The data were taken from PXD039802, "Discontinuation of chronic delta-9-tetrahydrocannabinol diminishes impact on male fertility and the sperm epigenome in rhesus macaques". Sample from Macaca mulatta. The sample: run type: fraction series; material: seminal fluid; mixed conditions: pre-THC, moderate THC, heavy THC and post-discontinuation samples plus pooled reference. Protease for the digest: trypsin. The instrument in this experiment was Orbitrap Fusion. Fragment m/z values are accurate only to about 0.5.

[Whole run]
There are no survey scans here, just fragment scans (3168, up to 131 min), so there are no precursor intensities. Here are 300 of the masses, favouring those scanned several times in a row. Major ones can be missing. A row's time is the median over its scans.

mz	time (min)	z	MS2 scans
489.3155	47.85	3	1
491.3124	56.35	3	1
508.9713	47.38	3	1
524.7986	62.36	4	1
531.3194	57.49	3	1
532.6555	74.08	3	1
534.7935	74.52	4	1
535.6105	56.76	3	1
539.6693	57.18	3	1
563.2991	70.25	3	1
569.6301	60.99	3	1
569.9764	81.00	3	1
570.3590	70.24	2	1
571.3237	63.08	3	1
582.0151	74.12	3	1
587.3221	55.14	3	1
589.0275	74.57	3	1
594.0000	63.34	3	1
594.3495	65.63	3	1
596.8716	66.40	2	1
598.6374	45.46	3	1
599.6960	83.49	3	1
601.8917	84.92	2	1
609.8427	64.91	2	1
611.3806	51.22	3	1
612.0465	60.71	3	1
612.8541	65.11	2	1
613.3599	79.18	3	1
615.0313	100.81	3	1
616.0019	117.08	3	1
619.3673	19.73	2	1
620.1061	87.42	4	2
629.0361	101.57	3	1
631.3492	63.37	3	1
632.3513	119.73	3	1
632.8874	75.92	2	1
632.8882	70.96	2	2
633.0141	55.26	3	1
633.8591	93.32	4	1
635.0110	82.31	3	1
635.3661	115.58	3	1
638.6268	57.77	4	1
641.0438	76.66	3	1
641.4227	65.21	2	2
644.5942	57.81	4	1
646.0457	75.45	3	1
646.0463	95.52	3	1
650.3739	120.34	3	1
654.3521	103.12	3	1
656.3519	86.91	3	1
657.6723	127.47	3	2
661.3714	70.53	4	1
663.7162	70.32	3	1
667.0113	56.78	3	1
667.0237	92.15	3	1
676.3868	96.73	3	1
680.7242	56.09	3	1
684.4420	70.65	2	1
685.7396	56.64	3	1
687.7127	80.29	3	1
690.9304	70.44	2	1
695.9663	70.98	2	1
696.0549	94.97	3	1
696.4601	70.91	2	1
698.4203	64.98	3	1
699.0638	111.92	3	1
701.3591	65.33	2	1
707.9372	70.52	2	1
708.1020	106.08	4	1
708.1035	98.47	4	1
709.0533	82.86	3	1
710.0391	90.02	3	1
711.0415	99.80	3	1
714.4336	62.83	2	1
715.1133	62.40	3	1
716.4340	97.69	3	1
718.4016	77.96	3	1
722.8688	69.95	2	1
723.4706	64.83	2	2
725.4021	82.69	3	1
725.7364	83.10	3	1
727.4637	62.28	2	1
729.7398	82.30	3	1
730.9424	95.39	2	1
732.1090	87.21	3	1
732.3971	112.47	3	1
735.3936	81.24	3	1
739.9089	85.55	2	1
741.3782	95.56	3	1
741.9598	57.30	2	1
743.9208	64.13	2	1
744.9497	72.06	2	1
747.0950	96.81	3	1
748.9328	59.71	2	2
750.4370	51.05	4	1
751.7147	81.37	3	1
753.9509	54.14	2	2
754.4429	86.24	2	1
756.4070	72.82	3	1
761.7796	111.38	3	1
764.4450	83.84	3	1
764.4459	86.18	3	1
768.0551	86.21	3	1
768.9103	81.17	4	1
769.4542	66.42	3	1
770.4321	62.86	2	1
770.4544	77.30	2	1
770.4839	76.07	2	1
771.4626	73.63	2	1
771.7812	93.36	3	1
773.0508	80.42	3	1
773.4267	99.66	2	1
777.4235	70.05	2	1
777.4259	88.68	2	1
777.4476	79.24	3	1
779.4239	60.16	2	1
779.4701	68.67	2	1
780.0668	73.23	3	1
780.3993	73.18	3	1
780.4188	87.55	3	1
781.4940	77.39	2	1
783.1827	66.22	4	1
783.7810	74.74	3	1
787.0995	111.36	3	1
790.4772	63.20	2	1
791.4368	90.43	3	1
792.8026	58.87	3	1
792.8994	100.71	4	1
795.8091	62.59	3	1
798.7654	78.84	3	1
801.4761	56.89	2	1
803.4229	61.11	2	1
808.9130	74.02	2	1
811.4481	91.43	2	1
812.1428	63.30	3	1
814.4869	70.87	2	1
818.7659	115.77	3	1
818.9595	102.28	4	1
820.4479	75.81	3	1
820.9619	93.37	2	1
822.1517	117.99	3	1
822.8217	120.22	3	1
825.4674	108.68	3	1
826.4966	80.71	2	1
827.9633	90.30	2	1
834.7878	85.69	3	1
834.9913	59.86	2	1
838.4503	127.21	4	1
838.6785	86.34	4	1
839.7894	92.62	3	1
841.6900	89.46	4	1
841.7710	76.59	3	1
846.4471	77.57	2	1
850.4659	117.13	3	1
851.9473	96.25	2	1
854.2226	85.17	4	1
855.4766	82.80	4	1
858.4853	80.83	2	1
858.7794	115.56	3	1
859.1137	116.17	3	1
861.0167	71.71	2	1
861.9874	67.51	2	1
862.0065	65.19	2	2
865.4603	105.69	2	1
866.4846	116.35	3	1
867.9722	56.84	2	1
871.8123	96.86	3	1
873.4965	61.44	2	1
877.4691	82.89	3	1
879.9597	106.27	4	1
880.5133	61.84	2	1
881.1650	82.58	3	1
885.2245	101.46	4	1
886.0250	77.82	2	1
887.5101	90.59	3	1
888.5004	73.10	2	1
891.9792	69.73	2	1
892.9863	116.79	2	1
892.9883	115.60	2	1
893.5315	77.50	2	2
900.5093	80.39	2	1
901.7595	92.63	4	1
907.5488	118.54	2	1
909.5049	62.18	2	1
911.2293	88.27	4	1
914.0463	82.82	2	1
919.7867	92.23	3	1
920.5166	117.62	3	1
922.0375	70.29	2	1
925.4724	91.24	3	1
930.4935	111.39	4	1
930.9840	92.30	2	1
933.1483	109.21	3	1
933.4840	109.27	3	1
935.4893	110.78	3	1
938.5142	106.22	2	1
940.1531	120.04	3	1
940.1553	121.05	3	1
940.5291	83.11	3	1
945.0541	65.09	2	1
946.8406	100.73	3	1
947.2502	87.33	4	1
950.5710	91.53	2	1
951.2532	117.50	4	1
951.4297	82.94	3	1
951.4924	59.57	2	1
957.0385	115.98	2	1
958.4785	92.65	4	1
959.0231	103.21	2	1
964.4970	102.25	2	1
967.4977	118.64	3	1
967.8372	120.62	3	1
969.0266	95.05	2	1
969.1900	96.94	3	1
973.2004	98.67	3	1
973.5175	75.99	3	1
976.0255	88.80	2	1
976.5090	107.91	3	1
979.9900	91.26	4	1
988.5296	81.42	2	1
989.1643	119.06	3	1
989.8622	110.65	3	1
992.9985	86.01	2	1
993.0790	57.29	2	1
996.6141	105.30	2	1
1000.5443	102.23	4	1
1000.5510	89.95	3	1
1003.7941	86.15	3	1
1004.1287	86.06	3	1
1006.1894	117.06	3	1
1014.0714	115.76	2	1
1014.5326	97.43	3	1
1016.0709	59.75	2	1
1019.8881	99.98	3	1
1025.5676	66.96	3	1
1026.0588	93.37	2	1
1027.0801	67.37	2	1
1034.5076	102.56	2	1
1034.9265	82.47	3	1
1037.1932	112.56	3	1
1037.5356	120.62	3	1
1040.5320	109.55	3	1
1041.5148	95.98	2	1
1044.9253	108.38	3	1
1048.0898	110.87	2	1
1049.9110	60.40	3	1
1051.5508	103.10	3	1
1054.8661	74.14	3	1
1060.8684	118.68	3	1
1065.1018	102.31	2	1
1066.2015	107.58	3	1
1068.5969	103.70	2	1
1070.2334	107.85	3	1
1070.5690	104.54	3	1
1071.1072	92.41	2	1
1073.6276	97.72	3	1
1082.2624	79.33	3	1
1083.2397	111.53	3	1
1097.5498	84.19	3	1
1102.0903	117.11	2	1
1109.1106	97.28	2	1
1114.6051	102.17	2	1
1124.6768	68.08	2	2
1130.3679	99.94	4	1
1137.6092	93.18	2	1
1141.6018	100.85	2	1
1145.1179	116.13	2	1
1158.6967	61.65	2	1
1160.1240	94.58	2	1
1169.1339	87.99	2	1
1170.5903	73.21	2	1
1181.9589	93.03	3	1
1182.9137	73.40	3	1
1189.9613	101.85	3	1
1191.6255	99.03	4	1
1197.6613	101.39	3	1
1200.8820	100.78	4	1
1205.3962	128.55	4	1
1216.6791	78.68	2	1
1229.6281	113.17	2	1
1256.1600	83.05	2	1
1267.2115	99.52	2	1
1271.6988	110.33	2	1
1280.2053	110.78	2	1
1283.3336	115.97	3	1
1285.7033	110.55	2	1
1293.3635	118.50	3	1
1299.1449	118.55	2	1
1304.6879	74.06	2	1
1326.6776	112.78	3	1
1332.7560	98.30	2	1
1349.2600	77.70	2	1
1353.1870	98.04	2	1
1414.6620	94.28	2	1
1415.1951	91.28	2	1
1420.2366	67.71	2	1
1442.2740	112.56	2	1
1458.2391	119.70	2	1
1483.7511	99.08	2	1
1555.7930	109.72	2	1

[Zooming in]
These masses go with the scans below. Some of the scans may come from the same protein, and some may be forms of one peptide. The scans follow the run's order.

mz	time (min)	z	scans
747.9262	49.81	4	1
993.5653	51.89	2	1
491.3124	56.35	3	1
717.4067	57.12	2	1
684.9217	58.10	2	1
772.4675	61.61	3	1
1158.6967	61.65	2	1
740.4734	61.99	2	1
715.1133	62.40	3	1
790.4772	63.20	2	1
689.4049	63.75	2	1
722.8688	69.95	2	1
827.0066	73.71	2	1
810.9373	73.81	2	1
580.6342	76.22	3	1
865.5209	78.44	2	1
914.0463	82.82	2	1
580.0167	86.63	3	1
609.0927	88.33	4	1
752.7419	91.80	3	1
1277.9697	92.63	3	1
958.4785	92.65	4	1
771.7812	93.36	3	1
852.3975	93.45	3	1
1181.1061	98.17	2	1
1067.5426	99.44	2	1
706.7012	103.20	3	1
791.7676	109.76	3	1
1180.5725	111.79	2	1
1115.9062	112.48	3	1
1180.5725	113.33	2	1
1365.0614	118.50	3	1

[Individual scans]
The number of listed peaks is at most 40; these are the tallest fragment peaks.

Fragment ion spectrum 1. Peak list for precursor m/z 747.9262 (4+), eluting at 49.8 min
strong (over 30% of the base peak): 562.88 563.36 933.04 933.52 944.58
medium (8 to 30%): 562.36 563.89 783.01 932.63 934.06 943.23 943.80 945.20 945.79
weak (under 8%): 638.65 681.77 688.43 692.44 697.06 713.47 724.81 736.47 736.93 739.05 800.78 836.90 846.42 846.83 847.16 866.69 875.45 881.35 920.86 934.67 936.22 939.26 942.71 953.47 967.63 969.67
Top candidate: (+304.21)-FHVEEEGK(+304.21)GQDPSGK(+304.21)K(+304.21)
Posterior probability: 0.99
Could also be: none
Source protein: Phosphoglycerate kinase (PGK2, F7H0D2)
What each peak is:
ion	m/z
y5^2	562.88
b3	688.43
b8^2	783.01
b11^2	933.04

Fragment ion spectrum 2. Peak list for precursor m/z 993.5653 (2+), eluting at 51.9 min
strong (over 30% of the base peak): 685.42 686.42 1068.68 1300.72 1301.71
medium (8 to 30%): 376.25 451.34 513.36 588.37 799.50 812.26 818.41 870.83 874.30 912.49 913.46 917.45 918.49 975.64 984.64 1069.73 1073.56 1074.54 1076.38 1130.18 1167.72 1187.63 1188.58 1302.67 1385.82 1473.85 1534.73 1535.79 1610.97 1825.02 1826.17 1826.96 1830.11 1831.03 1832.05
Top candidate: (+304.21)-AHSSMVGVNLPHK(+304.21) isolated at M+1
Posterior probability: 0.99
Could also be: none
Source protein: Phosphoglycerate kinase (PGK2, F7H0D2)
What each peak is:
ion	m/z
b1	376.25
y1	451.34
b2	513.36
y2	588.37
y3	685.42
y3+i	686.42
b5	818.41
y5	912.49
b6	917.45
b6+i	918.49
y7	1068.68
y7+i	1069.73
b8	1073.56
b8+i	1074.54
y8	1167.72
b9	1187.63
b10	1300.72
b10+i	1301.71
y10	1385.82
b12	1534.73

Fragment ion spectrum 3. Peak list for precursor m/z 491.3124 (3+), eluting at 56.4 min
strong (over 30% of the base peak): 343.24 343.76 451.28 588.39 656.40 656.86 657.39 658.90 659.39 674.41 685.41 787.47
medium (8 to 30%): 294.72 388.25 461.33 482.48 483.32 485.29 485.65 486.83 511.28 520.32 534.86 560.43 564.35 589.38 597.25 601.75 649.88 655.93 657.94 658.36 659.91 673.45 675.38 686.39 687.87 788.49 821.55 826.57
Top candidate: (+304.21)-VGVNLPHK(+304.21)
Posterior probability: 0.99
Could also be: none
Source protein: Phosphoglycerate kinase (PGK2, F7H0D2)
What each peak is:
ion	m/z
y2^2	294.72
y3^2	343.24
y1	451.28
b2	461.33
p-H2O^3	485.29
b7^2	511.28
y7^2	534.86
b3	560.43
y2	588.39
y2+i	589.38
b4	674.41
b4+i	675.38
y3	685.41
y3+i	686.39
b5	787.47
b5+i	788.49

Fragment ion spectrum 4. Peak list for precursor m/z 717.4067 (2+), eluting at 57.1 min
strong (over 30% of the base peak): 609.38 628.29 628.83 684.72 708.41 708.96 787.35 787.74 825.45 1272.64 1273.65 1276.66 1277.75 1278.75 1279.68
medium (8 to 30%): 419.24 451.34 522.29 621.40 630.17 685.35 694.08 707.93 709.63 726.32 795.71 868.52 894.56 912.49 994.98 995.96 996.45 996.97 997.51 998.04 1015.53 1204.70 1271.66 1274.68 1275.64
Top candidate: (+304.21)-NFC(+57.02)VSAK(+304.21)
Posterior probability: 0.99
Could also be: none
Source protein: Choline transporter-like protein (SLC44A4, F7EZR6)
What each peak is:
ion	m/z
b1	419.24
y1	451.34
y2	522.29
y3	609.38
b3	726.32
b4	825.45
y5	868.52
b5	912.49
y6	1015.53

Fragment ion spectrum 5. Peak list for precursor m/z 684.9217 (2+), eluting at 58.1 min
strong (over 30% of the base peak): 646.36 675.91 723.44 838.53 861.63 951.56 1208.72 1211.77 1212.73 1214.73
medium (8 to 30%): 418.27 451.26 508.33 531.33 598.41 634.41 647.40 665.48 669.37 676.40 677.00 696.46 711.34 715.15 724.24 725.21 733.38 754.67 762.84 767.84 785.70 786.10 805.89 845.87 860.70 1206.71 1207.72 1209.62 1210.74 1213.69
Top candidate: (+304.21)-LLDSQGK(+304.21)
Posterior probability: 0.99
Could also be: none
Source protein: BPI fold-containing family B member 1 (BPIFB1, A0A5F8A3R2)
What each peak is:
ion	m/z
b1	418.27
y1	451.26
y2	508.33
b2	531.33
b3	646.36
b3+i	647.40
p-H2O^2	675.91
y4	723.44
y4+i	724.24
b4	733.38
y5	838.53
b5	861.63
y6	951.56

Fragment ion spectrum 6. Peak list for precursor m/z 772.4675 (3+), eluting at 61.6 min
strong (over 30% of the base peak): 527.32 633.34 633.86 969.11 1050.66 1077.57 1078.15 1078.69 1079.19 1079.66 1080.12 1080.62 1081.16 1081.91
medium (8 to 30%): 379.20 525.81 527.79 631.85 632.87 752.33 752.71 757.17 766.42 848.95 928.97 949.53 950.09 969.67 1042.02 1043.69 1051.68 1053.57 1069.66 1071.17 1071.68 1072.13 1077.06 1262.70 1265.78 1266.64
Top candidate: (+304.21)-IK(+304.21)AEPDK(+304.21)IEGFR
Posterior probability: 0.90
Could also be: none
Source protein: Phosphoglycerate kinase (PGK2, F7H0D2)
What each peak is:
ion	m/z
y3	379.20
b4^2	525.81
y6^2	527.32
b6^2	631.85
y8^2	633.34
p-H2O^3	766.42
y11^2	949.53
b9^2	969.11
b4	1050.66
b4+i	1051.68
y6	1053.57
b11^2	1071.17
b6	1262.70
y8	1265.78
y8+i	1266.64

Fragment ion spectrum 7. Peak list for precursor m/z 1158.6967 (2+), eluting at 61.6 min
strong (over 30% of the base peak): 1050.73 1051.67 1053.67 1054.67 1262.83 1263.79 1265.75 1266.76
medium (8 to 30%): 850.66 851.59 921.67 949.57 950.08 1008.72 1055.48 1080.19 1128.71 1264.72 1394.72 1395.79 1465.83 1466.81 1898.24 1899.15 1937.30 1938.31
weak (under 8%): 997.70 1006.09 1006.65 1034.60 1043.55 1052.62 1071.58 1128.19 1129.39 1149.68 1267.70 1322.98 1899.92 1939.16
Top candidate: (+304.21)-IK(+304.21)AEPDK(+304.21)IEGFR isolated at M+1
Posterior probability: 0.99
Could also be: none
Source protein: Phosphoglycerate kinase (PGK2, F7H0D2)
What each peak is:
ion	m/z
b2	850.66
b2+i	851.59
b3	921.67
y11^2	949.57
b10^2	997.70
b4	1050.73
b4+i	1051.67
y6	1053.67
y6+i	1054.67
b6	1262.83
b6+i	1263.79
y8	1265.75
y8+i	1266.76
y9	1394.72
y10	1465.83
y10+i	1466.81
y11	1898.24
y11+i	1899.15
b9	1937.30
b9+i	1938.31

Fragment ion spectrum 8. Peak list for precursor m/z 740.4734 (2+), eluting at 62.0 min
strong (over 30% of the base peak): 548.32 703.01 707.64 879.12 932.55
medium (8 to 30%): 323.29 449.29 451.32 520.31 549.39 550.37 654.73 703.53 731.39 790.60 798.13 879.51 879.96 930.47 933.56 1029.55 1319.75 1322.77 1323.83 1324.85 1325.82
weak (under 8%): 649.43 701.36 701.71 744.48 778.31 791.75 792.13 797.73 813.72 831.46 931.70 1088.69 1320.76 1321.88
Top candidate: (+304.21)-SGVPVSVVK(+304.21)
Posterior probability: 0.99
Could also be: none
Source protein: BPI fold-containing family B member 1 (BPIFB1, A0A5F8A3R2)
What each peak is:
ion	m/z
b2	449.29
y1	451.32
a3	520.31
b3	548.32
b3+i	549.39
y2	550.37
y3	649.43
p-H2O^2	731.39
b5	744.48
b6	831.46
b7	930.47
y6	932.55
y6+i	933.56
b8	1029.55
y8	1088.69

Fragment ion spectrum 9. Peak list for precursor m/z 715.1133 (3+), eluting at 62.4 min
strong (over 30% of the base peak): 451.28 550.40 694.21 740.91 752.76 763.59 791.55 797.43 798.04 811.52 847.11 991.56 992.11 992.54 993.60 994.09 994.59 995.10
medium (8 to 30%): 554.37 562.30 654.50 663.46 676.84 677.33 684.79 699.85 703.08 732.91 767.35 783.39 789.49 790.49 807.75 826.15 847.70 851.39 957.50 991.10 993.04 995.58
Top candidate: (+304.21)-AADK(+304.21)LGSTQIVK(+304.21)
Posterior probability: 0.99
Could also be: none
Source protein: BPI fold-containing family B member 1 (BPIFB1, A0A5F8A3R2)
What each peak is:
ion	m/z
y1	451.28
y2	550.40
b5^2	554.37
b3	562.30
y3	663.46
b8^2	676.84
b9^2	740.91
y4	791.55
b10^2	797.43
b11^2	847.11

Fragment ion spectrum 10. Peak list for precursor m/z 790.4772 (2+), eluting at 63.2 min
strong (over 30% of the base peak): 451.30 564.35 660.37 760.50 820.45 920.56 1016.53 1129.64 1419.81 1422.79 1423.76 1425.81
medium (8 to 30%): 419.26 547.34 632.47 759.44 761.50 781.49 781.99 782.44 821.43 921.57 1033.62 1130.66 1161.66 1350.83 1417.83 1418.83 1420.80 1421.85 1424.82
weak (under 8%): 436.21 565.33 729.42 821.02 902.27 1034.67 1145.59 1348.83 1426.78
Top candidate: (+304.21)-NQLC(+57.02)PVIK(+304.21)
Posterior probability: 0.99
Could also be: none
Source protein: BPI fold-containing family B member 1 (BPIFB1, A0A5F8A3R2)
What each peak is:
ion	m/z
b1	419.26
y1	451.30
b2	547.34
y2	564.35
y2+i	565.33
a3	632.47
b3	660.37
y4	760.50
y4+i	761.50
p-H2O^2	781.49
p-NH3^2	782.44
b4	820.45
y5	920.56
y5+i	921.57
b6	1016.53
y6	1033.62
y6+i	1034.67
b7	1129.64
b7+i	1130.66
y7	1161.66

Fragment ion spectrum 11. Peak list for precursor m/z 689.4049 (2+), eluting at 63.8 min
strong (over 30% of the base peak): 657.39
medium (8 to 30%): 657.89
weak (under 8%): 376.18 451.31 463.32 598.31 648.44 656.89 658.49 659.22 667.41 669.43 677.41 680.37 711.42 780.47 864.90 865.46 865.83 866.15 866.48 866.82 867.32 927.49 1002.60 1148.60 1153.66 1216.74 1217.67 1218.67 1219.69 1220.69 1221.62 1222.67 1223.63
Top candidate: (+304.21)-ASGFLM(+15.99)K(+304.21)
Posterior probability: 0.90
Could also be: none
Source protein: Phosphoglycerate kinase (PGK2, F7H0D2)
What each peak is:
ion	m/z
y1	451.31
b2	463.32
y2	598.31
b4	667.41
y3	711.42
b5	780.47
b6	927.49
y6	1002.60

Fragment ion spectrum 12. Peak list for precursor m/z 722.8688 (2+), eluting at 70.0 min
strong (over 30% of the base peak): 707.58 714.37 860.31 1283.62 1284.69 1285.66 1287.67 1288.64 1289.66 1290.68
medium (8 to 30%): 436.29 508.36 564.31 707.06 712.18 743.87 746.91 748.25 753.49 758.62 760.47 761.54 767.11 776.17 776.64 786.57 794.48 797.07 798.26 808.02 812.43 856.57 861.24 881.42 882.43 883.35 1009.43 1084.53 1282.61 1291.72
Top candidate: (+304.21)-MQTFASNWR
Posterior probability: 0.90
Could also be: none
Source protein: Pro-cathepsin H (CTSH, F6R7P5)
What each peak is:
ion	m/z
b1	436.29
b2	564.31
b4-H2O	794.48
b4	812.43
y7	881.42
y8	1009.43
b7	1084.53

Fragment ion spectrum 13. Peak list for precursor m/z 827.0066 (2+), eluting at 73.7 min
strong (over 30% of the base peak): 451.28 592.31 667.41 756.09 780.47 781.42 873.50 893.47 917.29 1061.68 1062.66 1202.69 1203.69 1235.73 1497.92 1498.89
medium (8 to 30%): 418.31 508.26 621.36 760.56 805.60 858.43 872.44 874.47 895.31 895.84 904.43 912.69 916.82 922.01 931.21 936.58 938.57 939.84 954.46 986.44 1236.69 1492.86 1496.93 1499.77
Top candidate: (+304.21)-LSSPAIITDK(+304.21)
Posterior probability: 0.99
Could also be: none
Source protein: Plasminogen (PLG, P12545)
What each peak is:
ion	m/z
b1	418.31
y1	451.28
b3	592.31
y3	667.41
b5	760.56
y4	780.47
b6	873.50
b6+i	874.47
y5	893.47
y7	1061.68
y7+i	1062.66
b9	1202.69
b9+i	1203.69
y9	1235.73
y9+i	1236.69

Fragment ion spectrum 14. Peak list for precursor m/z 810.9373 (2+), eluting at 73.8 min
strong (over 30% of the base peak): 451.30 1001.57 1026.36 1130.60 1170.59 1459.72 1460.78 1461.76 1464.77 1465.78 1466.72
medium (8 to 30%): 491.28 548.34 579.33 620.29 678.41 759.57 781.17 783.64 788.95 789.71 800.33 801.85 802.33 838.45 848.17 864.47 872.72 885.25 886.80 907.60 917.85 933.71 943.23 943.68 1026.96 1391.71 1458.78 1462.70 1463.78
Top candidate: (+304.21)-WEYC(+57.02)NLK(+304.21)
Posterior probability: 0.99
Could also be: none
Source protein: Plasminogen (PLG, P12545)
What each peak is:
ion	m/z
y1	451.30
b1	491.28
b2	620.29
y3	678.41
p-H2O^2	801.85
y4	838.45
y5	1001.57
y6	1130.60
b6	1170.59

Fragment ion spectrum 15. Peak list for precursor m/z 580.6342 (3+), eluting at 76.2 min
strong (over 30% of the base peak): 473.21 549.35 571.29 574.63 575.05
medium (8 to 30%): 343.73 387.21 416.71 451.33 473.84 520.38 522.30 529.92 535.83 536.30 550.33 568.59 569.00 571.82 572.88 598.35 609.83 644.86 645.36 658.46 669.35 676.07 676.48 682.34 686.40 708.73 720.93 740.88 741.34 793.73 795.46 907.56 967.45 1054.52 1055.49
Top candidate: (+304.21)-LMHSGDLC(+57.02)LSFR
Posterior probability: 0.99
Could also be: none
Source protein: Nephronectin (NPNT, A0A1D5Q1N7)
What each peak is:
ion	m/z
b3^2	343.73
b4^2	387.21
b6^2	473.21
y4	522.30
b7^2	529.92
b2	549.35
b2+i	550.33
p-H2O^3	574.63
b8^2	609.83
a3	658.46
y5	682.34
b3	686.40
y6	795.46
y8	967.45
y9	1054.52
y9+i	1055.49

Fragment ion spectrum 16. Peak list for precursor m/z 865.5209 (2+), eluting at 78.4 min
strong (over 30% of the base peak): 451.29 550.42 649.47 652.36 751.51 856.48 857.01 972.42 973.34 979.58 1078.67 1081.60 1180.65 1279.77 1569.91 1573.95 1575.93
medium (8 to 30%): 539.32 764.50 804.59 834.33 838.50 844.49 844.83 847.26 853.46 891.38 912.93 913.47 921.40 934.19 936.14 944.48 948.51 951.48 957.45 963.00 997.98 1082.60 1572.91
Top candidate: (+304.21)-SFIVSQDVVK(+304.21)
Posterior probability: 0.99
Could also be: none
Source protein: BPI fold-containing family B member 1 (BPIFB1, A0A5F8A3R2)
What each peak is:
ion	m/z
y1	451.29
b2	539.32
y2	550.42
y3	649.47
b3	652.36
b4	751.51
y4	764.50
b5	838.50
p-H2O^2	856.48
b6-H2O	948.51
y6	979.58
y7	1078.67
b7	1081.60
b7+i	1082.60
b8	1180.65
b9	1279.77

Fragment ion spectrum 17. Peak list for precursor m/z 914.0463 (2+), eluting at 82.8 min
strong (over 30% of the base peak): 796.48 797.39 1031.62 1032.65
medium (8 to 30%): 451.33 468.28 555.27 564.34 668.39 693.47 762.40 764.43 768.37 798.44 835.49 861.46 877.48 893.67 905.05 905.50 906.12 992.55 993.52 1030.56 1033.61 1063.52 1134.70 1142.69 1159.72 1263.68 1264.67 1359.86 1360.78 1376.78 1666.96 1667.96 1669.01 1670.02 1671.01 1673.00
Top candidate: (+304.21)-YSLQPVAAELK(+304.21)
Posterior probability: 0.99
Could also be: none
Source protein: Phosphoglycerate kinase (PGK2, F7H0D2)
What each peak is:
ion	m/z
y1	451.33
b1	468.28
b2	555.27
y2	564.34
b3	668.39
y3	693.47
y4	764.43
a4	768.37
b4	796.48
b4+i	797.39
y5	835.49
p-H2O^2	905.05
b6	992.55
b6+i	993.52
y7	1031.62
y7+i	1032.65
b7	1063.52
b8	1134.70
y8-NH3	1142.69
y8	1159.72
b9	1263.68
y10	1359.86
y10+i	1360.78
b10	1376.78

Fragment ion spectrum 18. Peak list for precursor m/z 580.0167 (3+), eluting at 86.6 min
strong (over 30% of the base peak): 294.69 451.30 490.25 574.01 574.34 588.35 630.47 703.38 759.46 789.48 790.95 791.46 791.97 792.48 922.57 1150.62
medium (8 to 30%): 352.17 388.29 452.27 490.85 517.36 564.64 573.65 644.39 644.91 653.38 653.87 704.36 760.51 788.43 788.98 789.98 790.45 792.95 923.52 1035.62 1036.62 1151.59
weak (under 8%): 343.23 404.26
Top candidate: (+304.21)-VILEYIDHK(+304.21)
Posterior probability: 0.99
Could also be: none
Source protein: Choline transporter-like protein (SLC44A4, F7EZR6)
What each peak is:
ion	m/z
y2^2	294.69
y3-H2O^2	343.23
y3^2	352.17
b1	404.26
y1	451.30
y1+i	452.27
y5^2	490.25
b2	517.36
p-H2O^3	574.01
y2	588.35
b3	630.47
b8^2	644.39
y3	703.38
y3+i	704.36
b4	759.46
b4+i	760.51
b5	922.57
b5+i	923.52
b6	1035.62
b6+i	1036.62
b7	1150.62
b7+i	1151.59

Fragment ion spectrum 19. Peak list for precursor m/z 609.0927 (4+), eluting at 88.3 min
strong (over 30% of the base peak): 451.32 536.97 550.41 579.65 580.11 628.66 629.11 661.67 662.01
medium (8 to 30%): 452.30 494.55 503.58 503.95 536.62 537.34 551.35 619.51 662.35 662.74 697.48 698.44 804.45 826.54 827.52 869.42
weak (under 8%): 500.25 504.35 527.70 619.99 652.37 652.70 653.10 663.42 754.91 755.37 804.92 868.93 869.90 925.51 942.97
Top candidate: (+304.21)-RLDGIDHNPWVEFVK(+304.21)
Posterior probability: 0.90
Could also be: none
Source protein: Kynurenine--oxoglutarate transaminase 1 (KYAT1, A0A5F7ZAX6)
What each peak is:
ion	m/z
y1	451.32
y1+i	452.30
b10^3	503.95
b11^3	536.97
y2	550.41
y2+i	551.35
b12^3	579.65
b13^3	629.11
y8^2 or b9^2	662.01
y3	697.48
y3+i	698.44
b10^2	754.91
b11^2	804.45
y4	826.54
y4+i	827.52
b12^2	869.42
y5	925.51

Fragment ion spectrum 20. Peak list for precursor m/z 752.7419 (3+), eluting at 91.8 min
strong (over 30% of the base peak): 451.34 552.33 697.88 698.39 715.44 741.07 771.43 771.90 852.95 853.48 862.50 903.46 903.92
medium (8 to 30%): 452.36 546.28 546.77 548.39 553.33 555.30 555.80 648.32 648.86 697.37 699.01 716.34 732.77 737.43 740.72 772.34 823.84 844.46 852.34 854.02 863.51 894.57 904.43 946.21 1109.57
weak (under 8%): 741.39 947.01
Top candidate: (+304.21)-NQFSQTVGEVFYTK(+304.21)
Posterior probability: 0.90
Could also be: none
Source protein: Choline transporter-like protein (SLC44A4, F7EZR6)
What each peak is:
ion	m/z
y1	451.34
y1+i	452.36
b7-H2O^2 or y6^2	546.28
y2	552.33
y2+i	553.33
b7^2	555.30
b9^2	648.32
y3-H2O	697.37
b10^2	697.88
y3	715.44
y3+i	716.34
b11^2	771.43
b12^2	852.95
y4	862.50
y4+i	863.51
b13-H2O^2	894.57
b13^2	903.92
b7	1109.57

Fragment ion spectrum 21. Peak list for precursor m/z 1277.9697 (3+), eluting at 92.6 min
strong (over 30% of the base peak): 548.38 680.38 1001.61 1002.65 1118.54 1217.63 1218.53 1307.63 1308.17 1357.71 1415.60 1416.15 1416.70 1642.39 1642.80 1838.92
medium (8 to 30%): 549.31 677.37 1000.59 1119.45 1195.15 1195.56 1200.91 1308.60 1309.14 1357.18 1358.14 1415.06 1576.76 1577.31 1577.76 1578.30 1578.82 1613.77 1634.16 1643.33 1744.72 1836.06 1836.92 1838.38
Top candidate: (+304.21)-LFDYC(+57.02)DVPQC(+57.02)AASSFDC(+57.02)GK(+304.21)PQVEPK(+304.21) isolated at M+1
Posterior probability: 0.70
Could also be: (+304.21)-LFDYC(+57.02)DVPQ(+0.98)C(+57.02)AASSFDC(+57.02)GK(+304.21)PQVEPK(+304.21) - 0.15; something else - 0.15
Source protein: Plasminogen (PLG, P12545)
What each peak is for the first candidate:
ion	m/z
y2	548.38
y2+i	549.31
y3	677.37
b3	680.38
y12^2	1000.59
y6	1001.61
y6+i	1002.65
b6	1118.54
b6+i	1119.45
y16^2	1195.56
b7	1217.63
b7+i	1218.53
y18^2	1307.63
y19^2	1357.18
y20^2	1415.06
b19^2	1415.60
y22^2	1576.76
b23^2	1642.39
b12	1744.72

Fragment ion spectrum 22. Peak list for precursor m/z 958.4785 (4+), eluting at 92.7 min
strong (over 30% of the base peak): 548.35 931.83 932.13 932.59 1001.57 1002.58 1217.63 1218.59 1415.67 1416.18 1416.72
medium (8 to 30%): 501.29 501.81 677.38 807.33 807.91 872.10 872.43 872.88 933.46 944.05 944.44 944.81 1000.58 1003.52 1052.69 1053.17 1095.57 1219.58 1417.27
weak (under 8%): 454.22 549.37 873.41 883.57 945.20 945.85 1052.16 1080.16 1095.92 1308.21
Top candidate: (+304.21)-LFDYC(+57.02)DVPQC(+57.02)AASSFDC(+57.02)GK(+304.21)PQVEPK(+304.21)
Posterior probability: 0.90
Could also be: none
Source protein: Plasminogen (PLG, P12545)
What each peak is:
ion	m/z
y6^2	501.29
y2	548.35
y2+i	549.37
y3	677.38
y18^3	872.43
b12^2	872.88
y10^2	883.57
y12^2	1000.58
y6	1001.57
y6+i	1002.58
b7	1217.63
b7+i	1218.59
b19^2	1415.67

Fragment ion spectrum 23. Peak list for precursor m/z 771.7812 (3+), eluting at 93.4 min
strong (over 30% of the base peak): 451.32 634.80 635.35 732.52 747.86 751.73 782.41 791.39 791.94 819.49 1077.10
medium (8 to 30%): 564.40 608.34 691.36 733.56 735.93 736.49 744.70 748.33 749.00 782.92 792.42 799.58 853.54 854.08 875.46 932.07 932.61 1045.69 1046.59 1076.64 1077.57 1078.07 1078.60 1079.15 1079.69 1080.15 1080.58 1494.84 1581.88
Top candidate: (+304.21)-STDRLEFDLLSPAIK(+304.21)
Posterior probability: 0.99
Could also be: none
Source protein: BPI fold-containing family B member 1 (BPIFB1, A0A5F8A3R2)
What each peak is:
ion	m/z
y1	451.32
y2	564.40
b3	608.34
b8^2	634.80
y3	635.35
b9^2	691.36
y4	732.52
y4+i	733.56
a4	736.49
b10^2	747.86
b11-H2O^2	782.41
b11^2	791.39
y5	819.49
y12^2	853.54
b13^2	875.46
b14^2	932.07
y6	932.61
y7	1045.69
y7+i	1046.59
b10	1494.84
b11	1581.88

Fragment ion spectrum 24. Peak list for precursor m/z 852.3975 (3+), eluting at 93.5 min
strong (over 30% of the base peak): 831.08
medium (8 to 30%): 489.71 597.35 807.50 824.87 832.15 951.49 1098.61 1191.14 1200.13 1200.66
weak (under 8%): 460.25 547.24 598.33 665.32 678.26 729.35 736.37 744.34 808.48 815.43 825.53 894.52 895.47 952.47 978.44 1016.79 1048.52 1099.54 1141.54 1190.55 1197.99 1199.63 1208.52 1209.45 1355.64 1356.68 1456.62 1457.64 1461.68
Top candidate: not identified

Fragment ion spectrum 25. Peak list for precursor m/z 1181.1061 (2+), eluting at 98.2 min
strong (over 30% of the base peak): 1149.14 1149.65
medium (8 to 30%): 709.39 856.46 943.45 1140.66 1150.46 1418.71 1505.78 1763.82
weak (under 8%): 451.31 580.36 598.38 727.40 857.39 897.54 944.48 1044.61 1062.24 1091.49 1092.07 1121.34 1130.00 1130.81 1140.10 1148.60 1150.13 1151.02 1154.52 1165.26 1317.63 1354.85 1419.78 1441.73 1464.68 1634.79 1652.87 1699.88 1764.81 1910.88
Top candidate: (+304.21)-FQEFSPNYM(+15.99)GLEFK(+304.21)
Posterior probability: 0.99
Could also be: none
Source protein: Ephrin-B1 (EFNB1, G7NRT3)
What each peak is:
ion	m/z
y1	451.31
y2	598.38
b3	709.39
y3	727.40
b4	856.46
b4+i	857.39
y5	897.54
b5	943.45
b5+i	944.48
y6	1044.61
b7	1154.52
b8	1317.63
y9	1418.71
y9+i	1419.78
b9	1464.68
y10	1505.78
y11	1652.87
b12	1763.82
b13	1910.88

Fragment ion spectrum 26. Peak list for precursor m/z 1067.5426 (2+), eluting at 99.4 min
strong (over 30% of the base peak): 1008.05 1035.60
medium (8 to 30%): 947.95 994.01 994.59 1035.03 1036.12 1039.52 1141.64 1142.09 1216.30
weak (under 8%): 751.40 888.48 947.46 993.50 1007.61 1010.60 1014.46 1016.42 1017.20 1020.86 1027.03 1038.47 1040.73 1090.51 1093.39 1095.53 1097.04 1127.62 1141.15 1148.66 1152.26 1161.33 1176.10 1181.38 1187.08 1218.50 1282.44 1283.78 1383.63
Top candidate: (+304.21)-AFEVTQDFM(+15.99)MYK(+304.21)
Posterior probability: 0.25
Could also be: (+304.21)-AFEVTQDFMM(+15.99)YK(+304.21) - 0.20; something else - 0.55
Source protein: Pro-cathepsin H (CTSH, F6R7P5), if the peptide is right
What each peak is for the first candidate:
ion	m/z
b4	751.40
y5	1039.52
b7	1095.53
y8	1383.63

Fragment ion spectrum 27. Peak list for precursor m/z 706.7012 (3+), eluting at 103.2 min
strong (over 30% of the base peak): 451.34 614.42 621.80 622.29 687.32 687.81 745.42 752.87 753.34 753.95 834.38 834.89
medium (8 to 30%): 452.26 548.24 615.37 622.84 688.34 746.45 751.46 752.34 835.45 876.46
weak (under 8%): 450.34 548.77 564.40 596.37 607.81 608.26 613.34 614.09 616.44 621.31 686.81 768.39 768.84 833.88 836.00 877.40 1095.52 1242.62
Top candidate: (+304.21)-AFEVTQDFMMYK(+304.21)
Posterior probability: 0.99
Could also be: none
Source protein: Pro-cathepsin H (CTSH, F6R7P5)
What each peak is:
ion	m/z
y1	451.34
y1+i	452.26
b7^2	548.24
y2-H2O	596.37
y2	614.42
y2+i	615.37
b8^2	621.80
b9^2	687.32
y3	745.42
y3+i	746.45
b4	751.46
b10^2	752.87
b11^2	834.89
y4	876.46
y4+i	877.40
b7	1095.52
b8	1242.62

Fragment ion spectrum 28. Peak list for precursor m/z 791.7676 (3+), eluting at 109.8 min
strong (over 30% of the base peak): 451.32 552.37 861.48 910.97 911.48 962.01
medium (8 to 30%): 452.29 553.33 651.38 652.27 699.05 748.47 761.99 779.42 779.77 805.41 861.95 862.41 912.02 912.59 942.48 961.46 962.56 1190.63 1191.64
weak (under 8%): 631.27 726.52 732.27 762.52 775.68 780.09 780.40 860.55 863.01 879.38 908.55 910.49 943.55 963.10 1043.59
Top candidate: (+304.21)-FVEYVTFSTDDLVTK(+304.21) isolated at M+1
Posterior probability: 0.99
Could also be: none
Source protein: Xylosyltransferase 1 (XYLT1, F7H2Y6)
What each peak is:
ion	m/z
y1	451.32
y2	552.37
y2+i	553.33
y3	651.38
y3+i	652.27
b12^2	861.48
b13^2	910.97
b5	942.48
b5+i	943.55
b14^2 or y14^2	961.46
b6	1043.59
b7	1190.63
b7+i	1191.64

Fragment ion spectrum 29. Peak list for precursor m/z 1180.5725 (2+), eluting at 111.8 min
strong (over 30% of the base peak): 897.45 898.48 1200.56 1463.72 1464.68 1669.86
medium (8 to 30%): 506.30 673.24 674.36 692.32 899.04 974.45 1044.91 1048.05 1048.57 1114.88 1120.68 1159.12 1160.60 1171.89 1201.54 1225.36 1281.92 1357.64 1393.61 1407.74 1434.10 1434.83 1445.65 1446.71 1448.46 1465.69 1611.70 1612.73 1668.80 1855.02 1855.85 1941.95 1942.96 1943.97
Top candidate: (+304.21)-NSWGPQWGMN(+0.98)GYFLIER
Posterior probability: 0.99
Could also be: none
Source protein: Pro-cathepsin H (CTSH, F6R7P5)
What each peak is:
ion	m/z
b2	506.30
b3-H2O	674.36
b3	692.32
y7	897.45
y7+i	898.48
b6	974.45
b7	1160.60
p-H2O^2	1171.89
y10	1200.56
y10+i	1201.54
b10-H2O	1445.65
b10-H2O+i	1446.71
b10	1463.72
b10+i	1464.68
y13	1611.70
y13+i	1612.73
y14	1668.80
y15	1855.02
y16	1941.95

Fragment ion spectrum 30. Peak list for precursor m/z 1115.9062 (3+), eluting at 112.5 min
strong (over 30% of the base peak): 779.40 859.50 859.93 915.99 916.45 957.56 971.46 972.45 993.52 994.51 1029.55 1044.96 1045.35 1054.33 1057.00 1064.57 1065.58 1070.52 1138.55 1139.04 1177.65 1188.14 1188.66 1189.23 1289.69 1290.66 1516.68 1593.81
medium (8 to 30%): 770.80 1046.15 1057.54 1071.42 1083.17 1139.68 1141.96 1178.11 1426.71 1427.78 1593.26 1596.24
Top candidate: (+304.21)-TMIEVDAPITVC(+57.02)GDIHGQFFDLMK(+304.21)
Posterior probability: 0.90
Could also be: none
Source protein: Serine/threonine-protein phosphatase (PPP3CC, F7BBG8)
What each peak is:
ion	m/z
y10^2	770.80
b4	779.40
y5	957.56
b6	993.52
b6+i	994.51
b17^2	1057.54
b7	1064.57
b7+i	1065.58
y17^2	1141.96
y8	1289.69
y8+i	1290.66
y9	1426.71
y9+i	1427.78

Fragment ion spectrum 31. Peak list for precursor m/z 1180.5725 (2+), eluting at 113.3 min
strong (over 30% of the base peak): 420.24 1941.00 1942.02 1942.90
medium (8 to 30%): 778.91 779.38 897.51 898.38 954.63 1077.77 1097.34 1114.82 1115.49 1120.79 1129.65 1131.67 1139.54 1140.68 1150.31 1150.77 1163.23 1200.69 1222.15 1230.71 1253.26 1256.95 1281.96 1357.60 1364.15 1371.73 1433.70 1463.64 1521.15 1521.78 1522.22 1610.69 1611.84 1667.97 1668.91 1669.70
Same precursor as scan 29, but 2 min later. Recurring here: scan 29's b10, y7, y10, y13, y14 and y16.
Top candidate: (+304.21)-NSWGPQWGMN(+0.98)GYFLIER
Posterior probability: 0.50
Could also be: something else - 0.50
Source protein: Pro-cathepsin H (CTSH, F6R7P5), if the peptide is right
What each peak is:
ion	m/z
y7	897.51
y7+i	898.38
y10	1200.69
b10	1463.64
y13	1611.84
y14	1668.91
y16	1942.02
y16+i	1942.90

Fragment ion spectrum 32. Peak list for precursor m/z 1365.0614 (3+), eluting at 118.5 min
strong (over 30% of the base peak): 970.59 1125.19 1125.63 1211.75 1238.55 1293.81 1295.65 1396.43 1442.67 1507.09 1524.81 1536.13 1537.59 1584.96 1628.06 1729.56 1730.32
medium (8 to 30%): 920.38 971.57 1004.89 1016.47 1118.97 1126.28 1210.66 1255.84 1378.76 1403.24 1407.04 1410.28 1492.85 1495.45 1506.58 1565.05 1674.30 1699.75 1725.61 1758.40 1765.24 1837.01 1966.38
Top candidate: (+304.21)-DVLFLK(+304.21)DC(+57.02)VGAEVENAC(+57.02)ANPAPGSVILLENLR isolated at M+1
Posterior probability: 0.40
Could also be: (+304.21)-DVLFLK(+304.21)DC(+57.02)VGAEVEN(+0.98)AC(+57.02)ANPAPGSVILLENLR - 0.05; something else - 0.55
Source protein: Phosphoglycerate kinase (PGK2, F7H0D2), if the peptide is right
What each peak is for the first candidate:
ion	m/z
y11	1210.66
y13	1378.76
y14	1492.85
y31^2 or b29-H2O^2	1837.01

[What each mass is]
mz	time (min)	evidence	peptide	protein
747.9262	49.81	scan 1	(+304.21)-FHVEEEGK(+304.21)GQDPSGK(+304.21)K(+304.21)	PGK2
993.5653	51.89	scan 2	(+304.21)-AHSSMVGVNLPHK(+304.21) isolated at M+1	PGK2
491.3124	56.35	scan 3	(+304.21)-VGVNLPHK(+304.21)	PGK2
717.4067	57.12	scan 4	(+304.21)-NFC(+57.02)VSAK(+304.21)	SLC44A4
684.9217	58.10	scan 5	(+304.21)-LLDSQGK(+304.21)	BPIFB1
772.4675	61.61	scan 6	(+304.21)-IK(+304.21)AEPDK(+304.21)IEGFR	PGK2
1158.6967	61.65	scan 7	(+304.21)-IK(+304.21)AEPDK(+304.21)IEGFR isolated at M+1	PGK2
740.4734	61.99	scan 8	(+304.21)-SGVPVSVVK(+304.21)	BPIFB1
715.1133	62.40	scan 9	(+304.21)-AADK(+304.21)LGSTQIVK(+304.21)	BPIFB1
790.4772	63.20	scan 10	(+304.21)-NQLC(+57.02)PVIK(+304.21)	BPIFB1
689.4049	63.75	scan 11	(+304.21)-ASGFLM(+15.99)K(+304.21)	PGK2
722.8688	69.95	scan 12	(+304.21)-MQTFASNWR	CTSH
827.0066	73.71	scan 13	(+304.21)-LSSPAIITDK(+304.21)	PLG
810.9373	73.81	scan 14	(+304.21)-WEYC(+57.02)NLK(+304.21)	PLG
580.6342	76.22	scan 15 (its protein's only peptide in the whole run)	(+304.21)-LMHSGDLC(+57.02)LSFR	NPNT (rests on one peptide)
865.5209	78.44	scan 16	(+304.21)-SFIVSQDVVK(+304.21)	BPIFB1
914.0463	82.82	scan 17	(+304.21)-YSLQPVAAELK(+304.21)	PGK2
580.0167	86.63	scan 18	(+304.21)-VILEYIDHK(+304.21)	SLC44A4
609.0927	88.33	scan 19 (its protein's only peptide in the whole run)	(+304.21)-RLDGIDHNPWVEFVK(+304.21)	KYAT1 (rests on one peptide)
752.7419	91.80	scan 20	(+304.21)-NQFSQTVGEVFYTK(+304.21)	SLC44A4
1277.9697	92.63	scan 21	(+304.21)-LFDYC(+57.02)DVPQC(+57.02)AASSFDC(+57.02)GK(+304.21)PQVEPK(+304.21) isolated at M+1 (modification uncertain)	PLG
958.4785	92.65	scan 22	(+304.21)-LFDYC(+57.02)DVPQC(+57.02)AASSFDC(+57.02)GK(+304.21)PQVEPK(+304.21)	PLG
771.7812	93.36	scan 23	(+304.21)-STDRLEFDLLSPAIK(+304.21)	BPIFB1
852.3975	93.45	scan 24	unassigned	-
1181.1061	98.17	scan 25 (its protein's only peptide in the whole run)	(+304.21)-FQEFSPNYM(+15.99)GLEFK(+304.21)	EFNB1 (rests on one peptide)
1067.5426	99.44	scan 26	(+304.21)-AFEVTQDFM(+15.99)MYK(+304.21) (only a guess)	CTSH, if the peptide is right
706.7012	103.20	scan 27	(+304.21)-AFEVTQDFMMYK(+304.21)	CTSH
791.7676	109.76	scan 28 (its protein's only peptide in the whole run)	(+304.21)-FVEYVTFSTDDLVTK(+304.21) isolated at M+1	XYLT1 (rests on one peptide)
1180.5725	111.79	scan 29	(+304.21)-NSWGPQWGMN(+0.98)GYFLIER	CTSH
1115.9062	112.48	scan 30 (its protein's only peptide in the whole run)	(+304.21)-TMIEVDAPITVC(+57.02)GDIHGQFFDLMK(+304.21)	PPP3CC (rests on one peptide)
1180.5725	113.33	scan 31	(+304.21)-NSWGPQWGMN(+0.98)GYFLIER (uncertain)	CTSH, if the peptide is right
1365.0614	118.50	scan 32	(+304.21)-DVLFLK(+304.21)DC(+57.02)VGAEVENAC(+57.02)ANPAPGSVILLENLR isolated at M+1 (only a guess)	PGK2, if the peptide is right

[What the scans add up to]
- Scans 1, 2, 3, 6, 7, 11 and 17: 6 peptides of Phosphoglycerate kinase (PGK2, F7H0D2). These scans cover residues 56-66, 104-131 and 152-171 of its 377 residues. Scan 32 may belong here too.
- Scans 4, 18 and 20: 3 peptides of Choline transporter-like protein (SLC44A4, F7EZR6). These scans cover residues 130-143, 517-525 and 569-575 of its 710 residues.
- Scans 5, 8, 9, 10, 16 and 23: 6 peptides of BPI fold-containing family B member 1 (BPIFB1, A0A5F8A3R2). These scans cover residues 245-252, 273-287, 299-305, 328-337, 375-386 and 491-499 of its 531 residues.
- Scans 12, 27 and 29: 3 peptides of Pro-cathepsin H (CTSH, F6R7P5). These scans cover residues 55-63, 252-263 and 301-317 of its 335 residues. Scans 26 and 31 may belong here too.
- Scans 13, 14, 21 and 22: 3 peptides of Plasminogen (PLG, P12545). These scans cover residues 446-452, 551-575 and 671-680 of its 810 residues.